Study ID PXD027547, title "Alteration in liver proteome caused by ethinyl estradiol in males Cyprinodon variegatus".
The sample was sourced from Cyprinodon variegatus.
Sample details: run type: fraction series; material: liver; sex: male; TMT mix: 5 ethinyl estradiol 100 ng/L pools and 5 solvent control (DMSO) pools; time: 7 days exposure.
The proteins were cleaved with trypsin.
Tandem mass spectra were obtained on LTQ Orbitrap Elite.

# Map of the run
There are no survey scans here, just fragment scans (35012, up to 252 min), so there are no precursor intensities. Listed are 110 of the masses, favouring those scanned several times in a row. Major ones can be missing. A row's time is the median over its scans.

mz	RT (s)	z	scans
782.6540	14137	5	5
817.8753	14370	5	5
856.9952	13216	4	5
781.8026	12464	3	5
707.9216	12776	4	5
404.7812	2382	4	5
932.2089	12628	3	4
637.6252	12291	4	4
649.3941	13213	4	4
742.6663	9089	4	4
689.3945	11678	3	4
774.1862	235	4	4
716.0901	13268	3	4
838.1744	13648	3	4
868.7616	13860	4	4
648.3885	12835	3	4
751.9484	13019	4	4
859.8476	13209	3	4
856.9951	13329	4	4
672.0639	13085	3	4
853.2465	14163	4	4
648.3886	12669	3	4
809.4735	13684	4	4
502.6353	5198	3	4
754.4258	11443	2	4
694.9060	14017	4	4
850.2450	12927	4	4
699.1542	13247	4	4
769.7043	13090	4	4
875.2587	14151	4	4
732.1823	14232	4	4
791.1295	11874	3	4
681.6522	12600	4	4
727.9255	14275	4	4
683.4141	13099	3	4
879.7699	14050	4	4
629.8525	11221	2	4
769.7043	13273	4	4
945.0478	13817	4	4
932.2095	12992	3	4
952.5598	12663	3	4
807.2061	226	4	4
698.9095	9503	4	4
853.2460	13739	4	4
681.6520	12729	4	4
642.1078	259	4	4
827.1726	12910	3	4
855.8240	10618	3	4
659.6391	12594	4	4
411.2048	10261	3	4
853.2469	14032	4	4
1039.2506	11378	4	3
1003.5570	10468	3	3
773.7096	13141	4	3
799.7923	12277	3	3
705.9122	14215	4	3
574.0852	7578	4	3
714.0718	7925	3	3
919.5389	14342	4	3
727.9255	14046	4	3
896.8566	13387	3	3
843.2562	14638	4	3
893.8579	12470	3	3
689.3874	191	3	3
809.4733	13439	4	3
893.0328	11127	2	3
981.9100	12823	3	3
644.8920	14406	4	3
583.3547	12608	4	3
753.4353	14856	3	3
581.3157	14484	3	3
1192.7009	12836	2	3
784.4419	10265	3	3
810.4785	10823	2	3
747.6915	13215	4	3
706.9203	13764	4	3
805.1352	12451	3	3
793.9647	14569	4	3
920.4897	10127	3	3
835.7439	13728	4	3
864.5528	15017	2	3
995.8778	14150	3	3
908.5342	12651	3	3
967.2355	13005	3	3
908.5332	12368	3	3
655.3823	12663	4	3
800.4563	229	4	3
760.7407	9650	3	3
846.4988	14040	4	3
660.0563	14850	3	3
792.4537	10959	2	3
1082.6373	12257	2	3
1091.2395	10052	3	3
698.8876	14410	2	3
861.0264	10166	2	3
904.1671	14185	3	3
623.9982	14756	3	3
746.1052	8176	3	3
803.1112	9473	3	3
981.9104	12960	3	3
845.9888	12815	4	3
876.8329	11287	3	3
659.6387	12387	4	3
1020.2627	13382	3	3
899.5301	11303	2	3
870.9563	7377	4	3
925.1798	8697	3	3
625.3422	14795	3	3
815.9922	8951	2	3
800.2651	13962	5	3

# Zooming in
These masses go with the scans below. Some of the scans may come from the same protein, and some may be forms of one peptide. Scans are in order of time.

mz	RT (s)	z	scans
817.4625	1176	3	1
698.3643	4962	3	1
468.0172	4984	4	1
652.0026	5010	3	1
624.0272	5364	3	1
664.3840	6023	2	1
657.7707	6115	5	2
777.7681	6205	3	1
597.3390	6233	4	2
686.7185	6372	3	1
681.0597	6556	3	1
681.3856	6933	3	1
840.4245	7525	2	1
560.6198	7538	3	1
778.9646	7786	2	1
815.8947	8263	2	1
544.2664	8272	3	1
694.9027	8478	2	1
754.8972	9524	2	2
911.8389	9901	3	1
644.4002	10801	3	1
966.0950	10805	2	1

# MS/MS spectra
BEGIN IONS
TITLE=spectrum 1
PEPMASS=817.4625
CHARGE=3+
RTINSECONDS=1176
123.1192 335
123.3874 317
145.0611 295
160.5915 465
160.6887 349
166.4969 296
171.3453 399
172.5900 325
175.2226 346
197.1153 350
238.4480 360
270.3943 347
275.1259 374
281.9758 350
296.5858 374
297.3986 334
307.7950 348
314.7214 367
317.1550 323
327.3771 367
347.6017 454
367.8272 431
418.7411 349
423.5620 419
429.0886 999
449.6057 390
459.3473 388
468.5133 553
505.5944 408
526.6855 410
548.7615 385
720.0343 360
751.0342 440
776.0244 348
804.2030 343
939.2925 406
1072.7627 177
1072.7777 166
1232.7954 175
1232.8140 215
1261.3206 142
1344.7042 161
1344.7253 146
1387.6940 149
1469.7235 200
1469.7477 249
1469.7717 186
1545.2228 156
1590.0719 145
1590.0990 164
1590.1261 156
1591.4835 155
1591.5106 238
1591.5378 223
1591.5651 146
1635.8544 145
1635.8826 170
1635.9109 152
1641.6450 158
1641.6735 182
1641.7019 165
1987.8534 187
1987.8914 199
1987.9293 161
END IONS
Sequences that fit: unknown

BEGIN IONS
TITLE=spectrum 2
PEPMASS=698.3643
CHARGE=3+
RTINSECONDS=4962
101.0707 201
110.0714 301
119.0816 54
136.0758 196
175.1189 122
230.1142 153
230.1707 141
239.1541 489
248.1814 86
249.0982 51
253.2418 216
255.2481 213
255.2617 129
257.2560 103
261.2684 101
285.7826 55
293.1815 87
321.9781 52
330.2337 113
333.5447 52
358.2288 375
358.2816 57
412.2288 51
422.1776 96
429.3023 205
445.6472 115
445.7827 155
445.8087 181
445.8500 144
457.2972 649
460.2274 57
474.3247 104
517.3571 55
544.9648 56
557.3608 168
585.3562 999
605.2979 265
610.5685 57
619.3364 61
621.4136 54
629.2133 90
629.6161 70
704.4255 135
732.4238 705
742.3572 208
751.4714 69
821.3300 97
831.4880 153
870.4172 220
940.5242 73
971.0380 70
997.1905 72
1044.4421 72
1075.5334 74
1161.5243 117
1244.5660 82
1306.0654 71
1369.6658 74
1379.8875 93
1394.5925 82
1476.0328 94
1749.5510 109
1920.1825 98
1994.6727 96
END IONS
Sequences that fit:
  (tmt)-GAVQFVTQYQHSNTQR, confident, 99%
From: Protein transport protein SEC23 (A0A3Q2GNZ3)
What each peak is: {"101.0707": "immonium Q", "110.0714": "immonium H", "136.0758": "immonium Y", "175.1189": "y1", "230.1142": "int. TQ", "230.1707": "intact tag", "330.2337": "a2", "358.2288": "b2", "429.3023": "a3", "457.2972": "b3", "557.3608": "a4", "585.3562": "b4", "605.2979": "y5", "704.4255": "a5", "732.4238": "b5", "742.3572": "y6", "831.4880": "b6", "870.4172": "y7", "1244.5660": "y10-H2O"}

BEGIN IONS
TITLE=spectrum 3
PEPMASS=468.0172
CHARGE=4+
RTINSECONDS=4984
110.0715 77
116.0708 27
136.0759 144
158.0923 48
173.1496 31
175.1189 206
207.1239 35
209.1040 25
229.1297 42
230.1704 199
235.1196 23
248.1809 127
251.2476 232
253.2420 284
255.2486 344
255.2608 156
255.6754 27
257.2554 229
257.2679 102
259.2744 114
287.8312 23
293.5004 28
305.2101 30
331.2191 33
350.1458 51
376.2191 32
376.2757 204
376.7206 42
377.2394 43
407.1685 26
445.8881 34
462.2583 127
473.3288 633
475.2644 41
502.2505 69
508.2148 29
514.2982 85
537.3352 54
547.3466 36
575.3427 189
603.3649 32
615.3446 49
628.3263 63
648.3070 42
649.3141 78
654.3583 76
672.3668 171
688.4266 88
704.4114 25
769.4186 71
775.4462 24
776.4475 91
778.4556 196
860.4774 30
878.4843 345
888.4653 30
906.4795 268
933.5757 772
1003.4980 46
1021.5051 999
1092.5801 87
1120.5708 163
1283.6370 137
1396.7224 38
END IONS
Sequences that fit:
  (tmt)-FHTGPHDVYLPK(tmt), confident, 99%
From: Aspartate aminotransferase (A0A3Q2FD41)
What each peak is: {"110.0715": "immonium H", "136.0759": "immonium Y", "207.1239": "int. PH-CO", "230.1704": "intact tag", "235.1196": "int. PH", "350.1458": "int. PHD", "376.2757": "y1", "377.2394": "b1", "407.1685": "int. GPHD", "473.3288": "y2", "502.2505": "b7-H2O++", "514.2982": "b2", "615.3446": "b3", "654.3583": "b4-H2O", "672.3668": "b4", "769.4186": "b5", "878.4843": "a6", "888.4653": "b6-H2O", "906.4795": "b6", "1003.4980": "b7-H2O", "1021.5051": "b7", "1092.5801": "a8", "1120.5708": "b8", "1283.6370": "b9", "1396.7224": "b10"}

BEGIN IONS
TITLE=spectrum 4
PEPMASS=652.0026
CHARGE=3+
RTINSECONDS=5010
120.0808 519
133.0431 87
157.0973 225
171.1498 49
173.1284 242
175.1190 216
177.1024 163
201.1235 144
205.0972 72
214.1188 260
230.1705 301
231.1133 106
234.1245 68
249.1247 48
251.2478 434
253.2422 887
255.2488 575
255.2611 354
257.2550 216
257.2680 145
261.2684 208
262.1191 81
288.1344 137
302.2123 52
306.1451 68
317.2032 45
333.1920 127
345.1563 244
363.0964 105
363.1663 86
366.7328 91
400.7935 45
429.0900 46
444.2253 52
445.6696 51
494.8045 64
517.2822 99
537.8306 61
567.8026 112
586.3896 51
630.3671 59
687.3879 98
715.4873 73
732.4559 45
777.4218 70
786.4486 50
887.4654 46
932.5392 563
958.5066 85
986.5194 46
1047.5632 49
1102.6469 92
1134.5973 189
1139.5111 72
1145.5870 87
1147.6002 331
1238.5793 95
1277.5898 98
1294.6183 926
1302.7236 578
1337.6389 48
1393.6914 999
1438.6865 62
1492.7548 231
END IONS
Sequences that fit:
  VGGFTVVC(cam)SDAEEAK(tmt)R, confident, 99%
From: Aspartate aminotransferase (A0A3Q2FD41)
What each peak is: {"120.0808": "immonium F", "133.0431": "immonium C(cam)", "157.0973": "b2", "175.1190": "y1", "214.1188": "b3", "230.1705": "intact tag", "262.1191": "int. GGF", "288.1344": "int. GFT-H2O", "302.2123": "y3++", "306.1451": "int. GFT", "363.0964": "int. C(cam)SD", "363.1663": "int. GGFT", "366.7328": "y4++", "444.2253": "b5-H2O", "567.8026": "y8++", "586.3896": "y3-NH3", "687.3879": "int. EEAK(tmt)", "732.4559": "y4", "932.5392": "y6", "1047.5632": "y7", "1134.5973": "y8", "1277.5898": "y9-NH3", "1294.6183": "y9", "1393.6914": "y10", "1492.7548": "y11"}

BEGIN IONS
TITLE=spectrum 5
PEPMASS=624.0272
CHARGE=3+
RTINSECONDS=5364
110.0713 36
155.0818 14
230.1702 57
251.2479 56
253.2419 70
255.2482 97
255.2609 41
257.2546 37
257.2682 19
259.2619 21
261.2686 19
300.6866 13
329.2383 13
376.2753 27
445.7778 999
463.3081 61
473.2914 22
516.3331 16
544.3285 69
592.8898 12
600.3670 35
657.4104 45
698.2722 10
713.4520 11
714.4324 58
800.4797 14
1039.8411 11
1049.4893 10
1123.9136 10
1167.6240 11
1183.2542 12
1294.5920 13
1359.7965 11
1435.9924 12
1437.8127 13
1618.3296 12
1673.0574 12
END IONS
Sequences that fit:
  (tmt)-VSGAIGPC(cam)VSLHSK(tmt), confident, 99%
From: Protein transport protein SEC23 (A0A3Q2GNZ3)
What each peak is: {"110.0713": "immonium H", "230.1702": "intact tag", "300.6866": "y3++", "329.2383": "b1", "376.2753": "y1", "463.3081": "y2", "473.2914": "b3", "516.3331": "a4", "544.3285": "b4", "600.3670": "y3", "657.4104": "b5", "713.4520": "y4", "714.4324": "b6", "800.4797": "y5"}

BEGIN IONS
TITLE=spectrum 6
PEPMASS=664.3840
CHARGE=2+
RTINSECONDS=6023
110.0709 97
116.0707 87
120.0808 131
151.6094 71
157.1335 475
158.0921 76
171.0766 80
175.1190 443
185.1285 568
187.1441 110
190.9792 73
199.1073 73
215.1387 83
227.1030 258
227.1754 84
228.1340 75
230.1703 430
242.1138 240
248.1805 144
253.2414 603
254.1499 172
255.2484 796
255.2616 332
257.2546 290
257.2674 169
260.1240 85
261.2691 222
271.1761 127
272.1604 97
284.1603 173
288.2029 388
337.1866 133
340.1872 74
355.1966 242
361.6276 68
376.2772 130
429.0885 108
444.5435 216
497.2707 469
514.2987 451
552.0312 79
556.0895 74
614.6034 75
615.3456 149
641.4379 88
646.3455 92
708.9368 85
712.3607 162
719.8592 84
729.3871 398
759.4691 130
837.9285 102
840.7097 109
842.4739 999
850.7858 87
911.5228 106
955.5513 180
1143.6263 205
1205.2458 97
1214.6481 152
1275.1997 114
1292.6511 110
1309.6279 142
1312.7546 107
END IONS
Sequences that fit:
  IASTILNTPELR, confident, 99%
From: Aspartate aminotransferase (A0A3Q2FD41)
What each peak is: {"157.1335": "a2", "158.0921": "y1-NH3", "175.1190": "y1", "185.1285": "b2", "187.1441": "int. TI-CO", "199.1073": "int. TP", "215.1387": "int. TI", "227.1030": "int. PE", "227.1754": "int. IL", "228.1340": "int. LN", "242.1138": "int. AST-H2O", "254.1499": "b3-H2O", "260.1240": "int. AST", "271.1761": "y2-NH3", "272.1604": "b3", "288.2029": "y2", "340.1872": "int. PEL", "355.1966": "b4-H2O", "497.2707": "y4-NH3", "514.2987": "y4", "615.3456": "y5", "712.3607": "y6-NH3", "729.3871": "y6", "842.4739": "y7", "911.5228": "b9", "955.5513": "y8", "1143.6263": "y10"}

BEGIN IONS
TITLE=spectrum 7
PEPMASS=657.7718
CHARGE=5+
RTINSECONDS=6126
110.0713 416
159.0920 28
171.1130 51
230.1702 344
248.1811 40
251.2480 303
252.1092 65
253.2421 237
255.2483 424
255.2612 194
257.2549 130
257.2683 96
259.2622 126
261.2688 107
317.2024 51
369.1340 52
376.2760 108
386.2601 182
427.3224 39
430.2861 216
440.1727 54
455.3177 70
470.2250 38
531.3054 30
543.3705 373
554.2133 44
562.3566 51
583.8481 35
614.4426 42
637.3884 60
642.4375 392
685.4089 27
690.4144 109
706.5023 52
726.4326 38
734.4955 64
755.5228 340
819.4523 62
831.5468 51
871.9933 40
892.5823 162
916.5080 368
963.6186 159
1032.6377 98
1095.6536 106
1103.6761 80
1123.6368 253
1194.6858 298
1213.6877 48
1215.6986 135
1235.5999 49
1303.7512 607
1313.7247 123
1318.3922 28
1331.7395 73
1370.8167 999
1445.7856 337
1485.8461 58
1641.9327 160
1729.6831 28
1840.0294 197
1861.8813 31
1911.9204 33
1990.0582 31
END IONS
Sequences that fit:
  (tmt)-SIIVLHAC(cam)AHNPTGVDPK(tmt)PEQWK(tmt), confident, 99%
From: Aspartate aminotransferase (A0A3Q2FD41)
What each peak is: {"110.0713": "immonium H", "159.0920": "immonium W", "230.1702": "intact tag", "252.1092": "int. HN", "317.2024": "b1", "369.1340": "int. HAC(cam)", "376.2760": "y1", "427.3224": "int. PK(tmt)-CO", "430.2861": "b2", "440.1727": "int. HAC(cam)A", "455.3177": "int. PK(tmt)", "470.2250": "int. PTGVD", "543.3705": "b3", "562.3566": "y2", "614.4426": "a4", "637.3884": "y6++", "642.4375": "b4", "690.4144": "y3", "755.5228": "b5", "819.4523": "y4", "871.9933": "y11++", "892.5823": "b6", "916.5080": "y5", "963.6186": "b7", "1194.6858": "b9", "1303.7512": "a10", "1313.7247": "b10-H2O", "1331.7395": "b10", "1370.8167": "y7", "1445.7856": "b11", "1485.8461": "y8", "1641.9327": "y10", "1840.0294": "y12"}

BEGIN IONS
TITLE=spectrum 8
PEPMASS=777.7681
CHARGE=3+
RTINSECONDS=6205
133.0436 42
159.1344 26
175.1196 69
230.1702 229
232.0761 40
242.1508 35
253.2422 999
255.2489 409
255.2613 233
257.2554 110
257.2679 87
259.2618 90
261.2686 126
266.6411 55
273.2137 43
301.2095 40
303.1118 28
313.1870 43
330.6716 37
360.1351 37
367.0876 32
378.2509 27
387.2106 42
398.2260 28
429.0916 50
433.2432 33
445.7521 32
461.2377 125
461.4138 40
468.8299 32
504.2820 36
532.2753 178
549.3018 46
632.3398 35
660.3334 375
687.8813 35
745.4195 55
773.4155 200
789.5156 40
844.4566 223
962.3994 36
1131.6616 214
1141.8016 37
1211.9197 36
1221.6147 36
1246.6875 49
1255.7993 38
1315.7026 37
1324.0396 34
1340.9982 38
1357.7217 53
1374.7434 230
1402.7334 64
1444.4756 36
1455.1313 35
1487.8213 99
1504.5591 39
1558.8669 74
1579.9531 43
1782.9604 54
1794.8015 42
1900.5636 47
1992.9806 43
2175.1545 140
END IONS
Sequences that fit:
  (tmt)-AC(cam)AQLALGADNEVLK(tmt)SGR, confident, 99%
From: Aspartate aminotransferase (A0A3Q2FD41)
What each peak is: {"133.0436": "immonium C(cam)", "175.1196": "y1", "230.1702": "intact tag", "242.1508": "int. ALG", "273.2137": "a1", "301.2095": "b1", "313.1870": "int. AQL", "360.1351": "int. C(cam)AQ", "433.2432": "a2", "461.2377": "b2", "504.2820": "a3", "532.2753": "b3", "632.3398": "a4", "660.3334": "b4", "687.8813": "y11++", "745.4195": "a5", "773.4155": "b5", "789.5156": "y5", "844.4566": "b6", "1131.6616": "y8", "1246.6875": "y9", "1357.7217": "y11-NH3", "1374.7434": "y11", "1487.8213": "y12", "1558.8669": "y13", "1782.9604": "y15-NH3"}

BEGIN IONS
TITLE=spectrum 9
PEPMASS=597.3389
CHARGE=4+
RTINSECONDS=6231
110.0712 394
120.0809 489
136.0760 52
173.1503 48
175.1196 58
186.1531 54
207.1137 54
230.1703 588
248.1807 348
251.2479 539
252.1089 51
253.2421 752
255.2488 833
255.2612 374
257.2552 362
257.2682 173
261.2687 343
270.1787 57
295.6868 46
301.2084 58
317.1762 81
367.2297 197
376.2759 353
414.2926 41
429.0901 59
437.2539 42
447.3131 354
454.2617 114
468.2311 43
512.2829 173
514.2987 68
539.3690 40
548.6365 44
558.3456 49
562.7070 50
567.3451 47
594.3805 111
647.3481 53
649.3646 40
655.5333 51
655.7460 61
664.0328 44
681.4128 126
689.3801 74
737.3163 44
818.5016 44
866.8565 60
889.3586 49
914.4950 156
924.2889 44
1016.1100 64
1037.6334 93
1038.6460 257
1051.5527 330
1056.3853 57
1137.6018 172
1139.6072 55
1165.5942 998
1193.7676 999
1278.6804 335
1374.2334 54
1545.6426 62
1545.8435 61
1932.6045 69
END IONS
Sequences that fit:
  (tmt)-HFIETGHNIVLSQSFAK(tmt), confident, 99%
From: Aspartate aminotransferase (A0A3Q2FD41)
What each peak is: {"110.0712": "immonium H", "120.0809": "immonium F", "230.1703": "intact tag", "367.2297": "b1", "376.2759": "y1", "447.3131": "y2", "514.2987": "b2", "594.3805": "y3", "647.3481": "b15+++", "681.4128": "y4", "689.3801": "b10++", "914.4950": "b6", "1051.5527": "b7", "1137.6018": "a8", "1165.5942": "b8", "1278.6804": "b9"}

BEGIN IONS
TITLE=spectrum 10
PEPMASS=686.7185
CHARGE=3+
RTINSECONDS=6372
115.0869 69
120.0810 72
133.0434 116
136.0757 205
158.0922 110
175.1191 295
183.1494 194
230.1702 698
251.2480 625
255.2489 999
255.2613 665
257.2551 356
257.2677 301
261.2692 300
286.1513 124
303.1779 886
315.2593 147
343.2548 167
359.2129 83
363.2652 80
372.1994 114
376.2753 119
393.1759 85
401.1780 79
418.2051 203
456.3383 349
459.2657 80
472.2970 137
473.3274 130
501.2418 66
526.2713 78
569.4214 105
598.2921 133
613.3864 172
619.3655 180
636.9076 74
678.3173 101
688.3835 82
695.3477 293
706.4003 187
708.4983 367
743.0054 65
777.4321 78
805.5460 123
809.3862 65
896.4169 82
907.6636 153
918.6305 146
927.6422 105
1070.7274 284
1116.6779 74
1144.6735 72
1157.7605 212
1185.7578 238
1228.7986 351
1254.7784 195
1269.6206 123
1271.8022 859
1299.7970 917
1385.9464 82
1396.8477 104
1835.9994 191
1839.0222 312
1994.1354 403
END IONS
Sequences that fit:
  (tmt)-ILIRPIYSNPPM(ox)N(deam)GAR, probable, 90%
From: Aspartate aminotransferase (A0A3Q2FD41)
What each peak is: {"136.0757": "immonium Y", "158.0922": "y1-NH3", "175.1191": "y1", "230.1702": "intact tag", "286.1513": "y3-NH3", "303.1779": "y3", "315.2593": "a1", "343.2548": "b1", "363.2652": "b4++", "401.1780": "y4-NH3", "418.2051": "y4", "456.3383": "b2", "501.2418": "y5-CH4SO", "569.4214": "b3", "598.2921": "y6-CH4SO", "695.3477": "y7-CH4SO", "708.4983": "b4-NH3", "805.5460": "b5-NH3", "809.3862": "y8-CH4SO", "896.4169": "y9-CH4SO", "918.6305": "b6-NH3", "1157.7605": "a8", "1185.7578": "b8", "1269.6206": "y12-CH4SO", "1271.8022": "a9", "1299.7970": "b9", "1396.8477": "b10"}

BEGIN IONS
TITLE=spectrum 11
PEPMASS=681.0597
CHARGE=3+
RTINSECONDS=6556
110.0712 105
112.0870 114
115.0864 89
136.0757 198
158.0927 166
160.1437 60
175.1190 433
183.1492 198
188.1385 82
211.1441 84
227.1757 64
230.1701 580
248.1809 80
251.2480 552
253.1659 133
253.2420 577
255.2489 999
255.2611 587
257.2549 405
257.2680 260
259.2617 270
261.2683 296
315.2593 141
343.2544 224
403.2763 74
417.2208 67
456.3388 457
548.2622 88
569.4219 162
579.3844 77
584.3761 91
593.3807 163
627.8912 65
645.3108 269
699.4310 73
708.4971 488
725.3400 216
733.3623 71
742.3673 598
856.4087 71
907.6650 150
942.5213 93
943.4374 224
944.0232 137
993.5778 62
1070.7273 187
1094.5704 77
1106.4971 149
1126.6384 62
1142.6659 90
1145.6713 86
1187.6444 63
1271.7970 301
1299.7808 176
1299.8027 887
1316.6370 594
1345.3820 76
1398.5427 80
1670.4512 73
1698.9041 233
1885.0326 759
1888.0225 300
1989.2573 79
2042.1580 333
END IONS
Relative to scan 10, this peptide measures about 16.98 Da lighter. Recurring here: scan 10's b1, b2, b3, b9 and y1.
Sequences that fit:
  (tmt)-ILIRPIYSNPPMNGAR, confident, 99%
From: Aspartate aminotransferase (A0A3Q2FD41)
What each peak is: {"112.0870": "immonium R-NH3", "136.0757": "immonium Y", "158.0927": "y1-NH3", "175.1190": "y1", "230.1701": "intact tag", "315.2593": "a1", "343.2544": "b1", "403.2763": "b5-NH3++", "417.2208": "y4", "456.3388": "b2", "548.2622": "y5", "569.4219": "b3", "584.3761": "b8-H2O++", "593.3807": "b8++", "645.3108": "y6", "708.4971": "b4-NH3", "725.3400": "y7-NH3", "742.3673": "y7", "856.4087": "y8", "943.4374": "y9", "1106.4971": "y10", "1271.7970": "a9", "1299.8027": "b9", "1316.6370": "y12", "1698.9041": "y15"}

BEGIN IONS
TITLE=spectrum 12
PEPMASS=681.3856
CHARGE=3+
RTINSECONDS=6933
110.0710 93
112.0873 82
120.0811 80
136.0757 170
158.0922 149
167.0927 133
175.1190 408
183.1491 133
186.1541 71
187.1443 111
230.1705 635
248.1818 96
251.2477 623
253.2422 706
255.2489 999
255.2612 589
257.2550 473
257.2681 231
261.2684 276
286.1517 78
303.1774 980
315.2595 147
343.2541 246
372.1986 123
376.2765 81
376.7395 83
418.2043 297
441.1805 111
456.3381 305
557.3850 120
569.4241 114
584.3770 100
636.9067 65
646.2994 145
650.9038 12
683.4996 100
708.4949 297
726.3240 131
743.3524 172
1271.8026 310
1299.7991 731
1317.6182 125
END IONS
Relative to scan 11, this peptide measures about 0.98 Da heavier. Recurring here: scan 11's b1, b2, b3, b9 and y1. Moved by the same mass: that scan's y4 to 418.2043, y6 to 646.2994, y7 to 743.3524, y12 to 1317.6182.
Sequences that fit:
  (tmt)-ILIRPIYSNPPMN(deam)GAR, confident, 99%
From: Aspartate aminotransferase (A0A3Q2FD41)
What each peak is: {"112.0873": "immonium R-NH3", "136.0757": "immonium Y", "158.0922": "y1-NH3", "175.1190": "y1", "230.1705": "intact tag", "286.1517": "y3-NH3", "303.1774": "y3", "315.2595": "a1", "343.2541": "b1", "418.2043": "y4", "441.1805": "int. PPMN(deam)", "456.3381": "b2", "569.4241": "b3", "584.3770": "b8-H2O++", "646.2994": "y6", "708.4949": "b4-NH3", "726.3240": "y7-NH3", "743.3524": "y7", "1271.8026": "a9", "1299.7991": "b9", "1317.6182": "y12"}

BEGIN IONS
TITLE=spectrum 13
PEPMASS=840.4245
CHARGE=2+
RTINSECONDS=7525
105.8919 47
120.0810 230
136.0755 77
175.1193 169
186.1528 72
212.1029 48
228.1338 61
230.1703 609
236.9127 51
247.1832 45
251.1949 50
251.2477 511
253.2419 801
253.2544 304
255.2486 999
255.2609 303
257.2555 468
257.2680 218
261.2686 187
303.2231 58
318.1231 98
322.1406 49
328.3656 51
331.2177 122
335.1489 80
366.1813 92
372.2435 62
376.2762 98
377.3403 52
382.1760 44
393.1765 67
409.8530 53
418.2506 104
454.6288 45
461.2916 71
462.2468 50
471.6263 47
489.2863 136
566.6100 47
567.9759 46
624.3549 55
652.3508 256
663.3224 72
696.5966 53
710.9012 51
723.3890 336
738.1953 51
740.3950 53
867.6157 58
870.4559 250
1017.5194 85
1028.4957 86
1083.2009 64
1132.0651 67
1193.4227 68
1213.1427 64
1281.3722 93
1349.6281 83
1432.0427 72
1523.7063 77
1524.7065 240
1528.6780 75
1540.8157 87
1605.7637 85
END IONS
Sequences that fit:
  (tmt)-TSAYAFFVQTC(cam)R, confident, 99%
From: HMG box domain-containing protein (A0A3Q2EIJ4)
What each peak is: {"120.0810": "immonium F", "136.0755": "immonium Y", "175.1193": "y1", "230.1703": "intact tag", "303.2231": "a1", "318.1231": "y2-NH3", "322.1406": "int. SAY", "331.2177": "b1", "335.1489": "y2", "366.1813": "int. AFF", "382.1760": "int. YAF", "393.1765": "int. SAYA", "418.2506": "b2", "461.2916": "a3", "489.2863": "b3", "624.3549": "a4", "652.3508": "b4", "663.3224": "y5", "723.3890": "b5", "870.4559": "b6", "1017.5194": "b7", "1028.4957": "y8", "1349.6281": "y11"}

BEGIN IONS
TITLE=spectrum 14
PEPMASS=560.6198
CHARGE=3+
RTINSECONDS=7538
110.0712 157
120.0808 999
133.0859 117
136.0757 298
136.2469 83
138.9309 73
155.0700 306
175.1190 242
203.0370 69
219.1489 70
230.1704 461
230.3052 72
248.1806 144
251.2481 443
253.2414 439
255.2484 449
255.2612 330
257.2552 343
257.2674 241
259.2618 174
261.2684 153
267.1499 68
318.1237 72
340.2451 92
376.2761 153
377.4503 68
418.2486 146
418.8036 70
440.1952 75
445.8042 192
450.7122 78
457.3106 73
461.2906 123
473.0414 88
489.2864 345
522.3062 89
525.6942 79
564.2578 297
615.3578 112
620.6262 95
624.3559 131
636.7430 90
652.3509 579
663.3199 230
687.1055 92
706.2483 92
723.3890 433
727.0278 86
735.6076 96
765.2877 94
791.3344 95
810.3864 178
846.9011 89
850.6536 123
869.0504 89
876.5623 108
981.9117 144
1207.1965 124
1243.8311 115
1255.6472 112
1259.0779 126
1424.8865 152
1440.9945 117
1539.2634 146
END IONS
Same neutral mass as scan 13, in a different charge state and at about the same time. The peaks in common include scan 13's b2, b3, b4, b5, y1 and y5.
Sequences that fit:
  (tmt)-TSAYAFFVQTC(cam)R, confident, 99%
From: HMG box domain-containing protein (A0A3Q2EIJ4)
What each peak is: {"120.0808": "immonium F", "136.0757": "immonium Y", "175.1190": "y1", "230.1704": "intact tag", "318.1237": "y2-NH3", "418.2486": "b2", "461.2906": "a3", "489.2864": "b3", "564.2578": "y4", "624.3559": "a4", "652.3509": "b4", "663.3199": "y5", "723.3890": "b5", "810.3864": "y6"}

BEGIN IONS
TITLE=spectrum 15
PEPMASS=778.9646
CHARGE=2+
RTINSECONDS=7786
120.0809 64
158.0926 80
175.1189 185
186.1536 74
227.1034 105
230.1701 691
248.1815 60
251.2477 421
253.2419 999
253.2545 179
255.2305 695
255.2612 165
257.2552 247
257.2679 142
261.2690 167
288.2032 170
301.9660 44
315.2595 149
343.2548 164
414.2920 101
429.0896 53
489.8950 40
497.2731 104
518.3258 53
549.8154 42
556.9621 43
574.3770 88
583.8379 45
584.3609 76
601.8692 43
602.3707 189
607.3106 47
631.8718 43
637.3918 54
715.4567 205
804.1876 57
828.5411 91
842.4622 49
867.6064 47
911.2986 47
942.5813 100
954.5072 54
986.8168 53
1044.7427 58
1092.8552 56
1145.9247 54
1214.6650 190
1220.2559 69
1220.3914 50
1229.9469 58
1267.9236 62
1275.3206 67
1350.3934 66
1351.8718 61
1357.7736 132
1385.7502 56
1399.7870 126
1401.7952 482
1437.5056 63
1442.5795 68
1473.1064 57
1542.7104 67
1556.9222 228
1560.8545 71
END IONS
Relative to scan 6, this peptide measures about 229.16 Da heavier. The peaks in common include scan 6's y1 and y2. Shifted by that mass: scan 6's b2 to 414.2920.
Sequences that fit:
  (tmt)-IASTILNTPELR, confident, 99%
From: Aspartate aminotransferase (A0A3Q2FD41)
What each peak is: {"158.0926": "y1-NH3", "175.1189": "y1", "230.1701": "intact tag", "288.2032": "y2", "315.2595": "a1", "343.2548": "b1", "414.2920": "b2", "497.2731": "y4-NH3", "574.3770": "a4", "584.3609": "b4-H2O", "602.3707": "b4", "715.4567": "b5", "828.5411": "b6", "942.5813": "b7", "1214.6650": "y11", "1556.9222": "prec"}

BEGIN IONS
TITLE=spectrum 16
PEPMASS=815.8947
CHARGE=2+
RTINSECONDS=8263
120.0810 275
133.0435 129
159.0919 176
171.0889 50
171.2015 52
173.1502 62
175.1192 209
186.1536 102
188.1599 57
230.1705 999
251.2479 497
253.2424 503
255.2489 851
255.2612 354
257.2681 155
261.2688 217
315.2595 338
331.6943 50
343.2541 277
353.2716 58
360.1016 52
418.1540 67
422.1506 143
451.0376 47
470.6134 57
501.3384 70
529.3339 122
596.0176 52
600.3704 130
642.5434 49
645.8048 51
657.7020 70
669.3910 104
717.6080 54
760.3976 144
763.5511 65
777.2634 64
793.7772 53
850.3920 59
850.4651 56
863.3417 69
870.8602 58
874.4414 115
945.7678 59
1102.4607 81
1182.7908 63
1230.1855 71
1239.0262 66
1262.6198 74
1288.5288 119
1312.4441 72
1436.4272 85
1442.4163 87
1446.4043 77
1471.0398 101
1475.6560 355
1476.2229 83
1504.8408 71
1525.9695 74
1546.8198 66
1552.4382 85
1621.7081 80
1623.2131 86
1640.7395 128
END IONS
Sequences that fit:
  (tmt)-IWAC(cam)NFC(cam)FQR, confident, 99%
From: Protein transport protein SEC23 (A0A3Q2GNZ3)
What each peak is: {"120.0810": "immonium F", "133.0435": "immonium C(cam)", "159.0919": "immonium W", "175.1192": "y1", "230.1705": "intact tag", "315.2595": "a1", "343.2541": "b1", "418.1540": "int. WAC(cam)", "422.1506": "int. C(cam)NF", "501.3384": "a2", "529.3339": "b2", "600.3704": "b3", "760.3976": "b4", "874.4414": "b5", "1102.4607": "y8", "1288.5288": "y9"}

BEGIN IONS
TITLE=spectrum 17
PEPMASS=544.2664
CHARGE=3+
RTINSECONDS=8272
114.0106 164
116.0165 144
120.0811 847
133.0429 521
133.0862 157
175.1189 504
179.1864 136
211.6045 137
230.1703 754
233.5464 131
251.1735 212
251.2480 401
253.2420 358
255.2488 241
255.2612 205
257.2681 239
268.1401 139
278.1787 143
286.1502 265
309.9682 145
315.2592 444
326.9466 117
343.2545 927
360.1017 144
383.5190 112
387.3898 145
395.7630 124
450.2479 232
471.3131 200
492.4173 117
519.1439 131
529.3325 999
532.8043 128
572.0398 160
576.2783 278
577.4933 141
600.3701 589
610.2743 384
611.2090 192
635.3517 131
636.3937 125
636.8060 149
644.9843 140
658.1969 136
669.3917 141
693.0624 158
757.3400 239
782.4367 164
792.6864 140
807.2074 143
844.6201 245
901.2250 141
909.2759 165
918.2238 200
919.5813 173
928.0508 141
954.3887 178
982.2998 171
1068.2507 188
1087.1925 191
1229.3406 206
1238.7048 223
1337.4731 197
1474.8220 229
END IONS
The same neutral mass as scan 16, at another charge and at about the same time. The peaks in common include scan 16's b1, b2, b3 and y1.
Sequences that fit:
  (tmt)-IWAC(cam)NFC(cam)FQR, confident, 99%
From: Protein transport protein SEC23 (A0A3Q2GNZ3)
What each peak is: {"120.0811": "immonium F", "133.0429": "immonium C(cam)", "175.1189": "y1", "230.1703": "intact tag", "286.1502": "y2-NH3", "315.2592": "a1", "343.2545": "b1", "450.2479": "y3", "529.3325": "b2", "600.3701": "b3", "610.2743": "y4", "757.3400": "y5"}

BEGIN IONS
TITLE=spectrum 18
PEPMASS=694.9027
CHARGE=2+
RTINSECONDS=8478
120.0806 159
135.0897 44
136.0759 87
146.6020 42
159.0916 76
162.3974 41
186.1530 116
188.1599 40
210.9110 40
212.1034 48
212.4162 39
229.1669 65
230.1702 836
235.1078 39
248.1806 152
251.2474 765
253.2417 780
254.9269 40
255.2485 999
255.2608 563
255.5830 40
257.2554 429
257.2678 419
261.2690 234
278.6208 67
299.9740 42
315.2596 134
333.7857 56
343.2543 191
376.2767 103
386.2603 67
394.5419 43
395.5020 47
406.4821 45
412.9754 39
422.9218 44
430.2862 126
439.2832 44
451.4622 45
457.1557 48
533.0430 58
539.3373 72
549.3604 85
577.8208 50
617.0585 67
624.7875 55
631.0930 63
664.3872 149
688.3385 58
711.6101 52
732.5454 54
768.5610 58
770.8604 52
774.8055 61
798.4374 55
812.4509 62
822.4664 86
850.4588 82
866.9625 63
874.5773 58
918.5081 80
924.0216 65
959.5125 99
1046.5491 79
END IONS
Sequences that fit:
  (tmt)-LSFSWYK(tmt), confident, 99%
From: Anoctamin (A0A3Q2DWL9)
What each peak is: {"120.0806": "immonium F", "136.0759": "immonium Y", "159.0916": "immonium W", "230.1702": "intact tag", "315.2596": "a1", "343.2543": "b1", "376.2767": "y1", "430.2862": "b2", "539.3373": "y2", "549.3604": "a3", "664.3872": "b4", "812.4509": "y4", "822.4664": "a5", "850.4588": "b5", "959.5125": "y5", "1046.5491": "y6"}

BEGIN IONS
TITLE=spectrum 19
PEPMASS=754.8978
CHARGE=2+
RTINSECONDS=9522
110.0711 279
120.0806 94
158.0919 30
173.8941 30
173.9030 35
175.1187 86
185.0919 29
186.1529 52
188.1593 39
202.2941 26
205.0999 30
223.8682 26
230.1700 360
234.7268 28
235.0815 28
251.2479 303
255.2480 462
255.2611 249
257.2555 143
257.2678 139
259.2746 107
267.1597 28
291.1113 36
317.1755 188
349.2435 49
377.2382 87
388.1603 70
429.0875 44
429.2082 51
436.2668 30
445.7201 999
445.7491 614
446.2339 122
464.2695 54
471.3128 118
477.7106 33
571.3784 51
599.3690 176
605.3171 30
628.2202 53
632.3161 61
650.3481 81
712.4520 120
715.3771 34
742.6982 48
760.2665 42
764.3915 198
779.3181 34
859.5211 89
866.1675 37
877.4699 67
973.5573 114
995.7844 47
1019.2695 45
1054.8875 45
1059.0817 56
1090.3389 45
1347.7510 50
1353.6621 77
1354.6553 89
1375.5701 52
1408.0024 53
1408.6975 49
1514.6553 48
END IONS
Sequences that fit:
  (tmt)-FSWNLWPSSR, probable, 90%
From: Protein transport protein SEC23 (A0A3Q2GNZ3)
What each peak is: {"120.0806": "immonium F", "158.0919": "y1-NH3", "175.1187": "y1", "230.1700": "intact tag", "349.2435": "a1", "377.2382": "b1", "429.2082": "y4-NH3", "446.2339": "y4", "464.2695": "b2", "632.3161": "y5", "650.3481": "b3", "764.3915": "b4", "877.4699": "b5"}

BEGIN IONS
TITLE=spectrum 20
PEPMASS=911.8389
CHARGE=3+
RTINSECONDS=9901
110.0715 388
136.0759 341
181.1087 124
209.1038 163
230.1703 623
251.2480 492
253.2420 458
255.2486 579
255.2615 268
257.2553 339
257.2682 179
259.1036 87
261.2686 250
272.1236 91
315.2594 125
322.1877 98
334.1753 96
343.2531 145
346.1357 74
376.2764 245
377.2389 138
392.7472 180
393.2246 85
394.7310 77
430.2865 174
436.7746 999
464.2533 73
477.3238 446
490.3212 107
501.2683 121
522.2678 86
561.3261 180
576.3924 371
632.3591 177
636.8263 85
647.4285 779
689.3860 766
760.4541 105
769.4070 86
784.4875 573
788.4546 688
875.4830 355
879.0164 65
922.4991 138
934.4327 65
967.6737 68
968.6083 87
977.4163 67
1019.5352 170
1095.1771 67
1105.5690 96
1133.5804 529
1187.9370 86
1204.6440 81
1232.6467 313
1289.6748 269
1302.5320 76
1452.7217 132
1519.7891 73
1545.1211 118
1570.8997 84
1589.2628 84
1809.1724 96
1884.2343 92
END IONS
Sequences that fit:
  (tmt)-ISMAGVSSGNVGYLAEAIHAVTK(tmt), confident, 99%
From: Aspartate aminotransferase (A0A3Q2FD41)
What each peak is: {"110.0715": "immonium H", "136.0759": "immonium Y", "181.1087": "int. HA-CO", "209.1038": "int. HA", "230.1703": "intact tag", "259.1036": "int. SGN", "272.1236": "int. AEA", "315.2594": "a1", "322.1877": "int. AIH", "334.1753": "int. GYL", "343.2531": "b1", "346.1357": "int. SSGN", "376.2764": "y1", "392.7472": "y5++", "393.2246": "int. AIHA", "430.2865": "b2", "477.3238": "y2", "561.3261": "b3", "576.3924": "y3", "632.3591": "b4", "647.4285": "y4", "689.3860": "b5", "760.4541": "a6", "784.4875": "y5", "788.4546": "b6", "875.4830": "b7", "968.6083": "y7", "1019.5352": "b9", "1133.5804": "b10", "1232.6467": "b11", "1289.6748": "b12", "1452.7217": "b13"}

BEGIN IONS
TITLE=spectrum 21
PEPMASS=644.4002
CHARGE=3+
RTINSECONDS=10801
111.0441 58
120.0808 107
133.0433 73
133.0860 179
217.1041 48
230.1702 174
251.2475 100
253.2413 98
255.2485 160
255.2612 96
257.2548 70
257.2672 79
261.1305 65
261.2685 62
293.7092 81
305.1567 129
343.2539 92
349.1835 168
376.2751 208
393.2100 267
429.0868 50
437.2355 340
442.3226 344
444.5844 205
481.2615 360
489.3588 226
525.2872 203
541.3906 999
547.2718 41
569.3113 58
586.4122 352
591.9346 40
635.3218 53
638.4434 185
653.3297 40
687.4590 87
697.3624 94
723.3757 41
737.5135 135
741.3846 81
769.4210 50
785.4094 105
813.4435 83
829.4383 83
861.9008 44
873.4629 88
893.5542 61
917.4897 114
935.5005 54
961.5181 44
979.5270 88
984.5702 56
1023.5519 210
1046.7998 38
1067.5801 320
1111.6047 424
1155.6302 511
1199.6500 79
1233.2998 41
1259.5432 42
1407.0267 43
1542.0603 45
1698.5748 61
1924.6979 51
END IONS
Sequences that fit:
  (tmt)-LVVPVSC(cam)LFTPLK(tmt), confident, 99%
From: Protein transport protein SEC23 (A0A3Q2GNZ3)
What each peak is: {"120.0808": "immonium F", "133.0433": "immonium C(cam)", "230.1702": "intact tag", "293.7092": "y3++", "343.2539": "b1", "376.2751": "y1", "442.3226": "b2", "489.3588": "y2", "541.3906": "b3", "586.4122": "y3", "638.4434": "b4", "687.4590": "y4", "737.5135": "b5", "984.5702": "b7"}

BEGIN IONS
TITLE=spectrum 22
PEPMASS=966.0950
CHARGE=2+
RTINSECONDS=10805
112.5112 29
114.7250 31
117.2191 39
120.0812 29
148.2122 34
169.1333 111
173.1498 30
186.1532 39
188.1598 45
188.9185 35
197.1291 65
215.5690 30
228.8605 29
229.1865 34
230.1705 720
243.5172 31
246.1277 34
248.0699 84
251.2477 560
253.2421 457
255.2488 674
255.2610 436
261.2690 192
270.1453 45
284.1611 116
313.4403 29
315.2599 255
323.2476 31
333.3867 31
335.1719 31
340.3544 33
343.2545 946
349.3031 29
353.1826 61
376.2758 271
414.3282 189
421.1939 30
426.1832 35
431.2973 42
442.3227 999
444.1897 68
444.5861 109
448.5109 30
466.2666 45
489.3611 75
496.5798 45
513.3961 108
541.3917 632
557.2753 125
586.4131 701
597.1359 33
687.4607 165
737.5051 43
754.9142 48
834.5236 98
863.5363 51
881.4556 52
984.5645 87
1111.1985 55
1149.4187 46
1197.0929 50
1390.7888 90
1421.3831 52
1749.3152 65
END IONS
Same neutral mass as scan 21, at another charge and at about the same time. Recurring here: that scan's b1, b2, b3, b5, y1, y2, y3 and y4.
Sequences that fit:
  (tmt)-LVVPVSC(cam)LFTPLK(tmt), confident, 99%
From: Protein transport protein SEC23 (A0A3Q2GNZ3)
What each peak is: {"120.0812": "immonium F", "169.1333": "int. VP-CO", "197.1291": "int. VP", "230.1705": "intact tag", "248.0699": "int. SC(cam)", "284.1611": "int. PVS", "315.2599": "a1", "343.2545": "b1", "376.2758": "y1", "414.3282": "a2", "421.1939": "int. C(cam)LF", "442.3227": "b2", "444.1897": "int. PVSC(cam)", "489.3611": "y2", "513.3961": "a3", "541.3917": "b3", "557.2753": "int. PVSC(cam)L", "586.4131": "y3", "687.4607": "y4", "737.5051": "b5", "834.5236": "y5", "1390.7888": "y10"}

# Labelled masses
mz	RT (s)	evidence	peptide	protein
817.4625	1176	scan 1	unlabelled	-
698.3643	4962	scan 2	(tmt)-GAVQFVTQYQHSNTQR	Protein transport protein SEC23 (A0A3Q2GNZ3)
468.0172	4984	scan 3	(tmt)-FHTGPHDVYLPK(tmt)	Aspartate aminotransferase (A0A3Q2FD41)
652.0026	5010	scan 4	VGGFTVVC(cam)SDAEEAK(tmt)R	Aspartate aminotransferase (A0A3Q2FD41)
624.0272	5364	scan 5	(tmt)-VSGAIGPC(cam)VSLHSK(tmt)	Protein transport protein SEC23 (A0A3Q2GNZ3)
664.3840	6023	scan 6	IASTILNTPELR	Aspartate aminotransferase (A0A3Q2FD41)
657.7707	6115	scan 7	(tmt)-SIIVLHAC(cam)AHNPTGVDPK(tmt)PEQWK(tmt)	Aspartate aminotransferase (A0A3Q2FD41)
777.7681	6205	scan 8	(tmt)-AC(cam)AQLALGADNEVLK(tmt)SGR	Aspartate aminotransferase (A0A3Q2FD41)
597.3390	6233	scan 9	(tmt)-HFIETGHNIVLSQSFAK(tmt)	Aspartate aminotransferase (A0A3Q2FD41)
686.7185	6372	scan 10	(tmt)-ILIRPIYSNPPM(ox)N(deam)GAR	Aspartate aminotransferase (A0A3Q2FD41)
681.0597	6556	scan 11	(tmt)-ILIRPIYSNPPMNGAR	Aspartate aminotransferase (A0A3Q2FD41)
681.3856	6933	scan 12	(tmt)-ILIRPIYSNPPMN(deam)GAR	Aspartate aminotransferase (A0A3Q2FD41)
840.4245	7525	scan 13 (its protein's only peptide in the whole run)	(tmt)-TSAYAFFVQTC(cam)R	HMG box domain-containing protein (A0A3Q2EIJ4) (rests on one peptide)
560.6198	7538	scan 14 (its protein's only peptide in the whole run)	(tmt)-TSAYAFFVQTC(cam)R	HMG box domain-containing protein (A0A3Q2EIJ4) (rests on one peptide)
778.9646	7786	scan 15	(tmt)-IASTILNTPELR	Aspartate aminotransferase (A0A3Q2FD41)
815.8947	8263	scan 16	(tmt)-IWAC(cam)NFC(cam)FQR	Protein transport protein SEC23 (A0A3Q2GNZ3)
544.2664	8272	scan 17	(tmt)-IWAC(cam)NFC(cam)FQR	Protein transport protein SEC23 (A0A3Q2GNZ3)
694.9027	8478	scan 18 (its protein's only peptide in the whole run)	(tmt)-LSFSWYK(tmt)	Anoctamin (A0A3Q2DWL9) (rests on one peptide)
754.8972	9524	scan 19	(tmt)-FSWNLWPSSR	Protein transport protein SEC23 (A0A3Q2GNZ3)
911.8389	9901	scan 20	(tmt)-ISMAGVSSGNVGYLAEAIHAVTK(tmt)	Aspartate aminotransferase (A0A3Q2FD41)
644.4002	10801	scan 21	(tmt)-LVVPVSC(cam)LFTPLK(tmt)	Protein transport protein SEC23 (A0A3Q2GNZ3)
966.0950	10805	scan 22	(tmt)-LVVPVSC(cam)LFTPLK(tmt)	Protein transport protein SEC23 (A0A3Q2GNZ3)

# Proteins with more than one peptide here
- Scans 2, 5, 16, 17, 19, 21 and 22: 5 peptides of Protein transport protein SEC23 (A0A3Q2GNZ3). These scans cover residues 19-28, 34-46, 82-91, 417-430 and 478-493 of its 766 residues.
- Scans 3, 4, 6, 7, 8, 9, 10, 11, 12, 15 and 20: 8 peptides of Aspartate aminotransferase (A0A3Q2FD41). These scans cover residues 106-123, 146-157, 203-225, 261-277, 286-301, 308-335 and 406-428 of its 428 residues.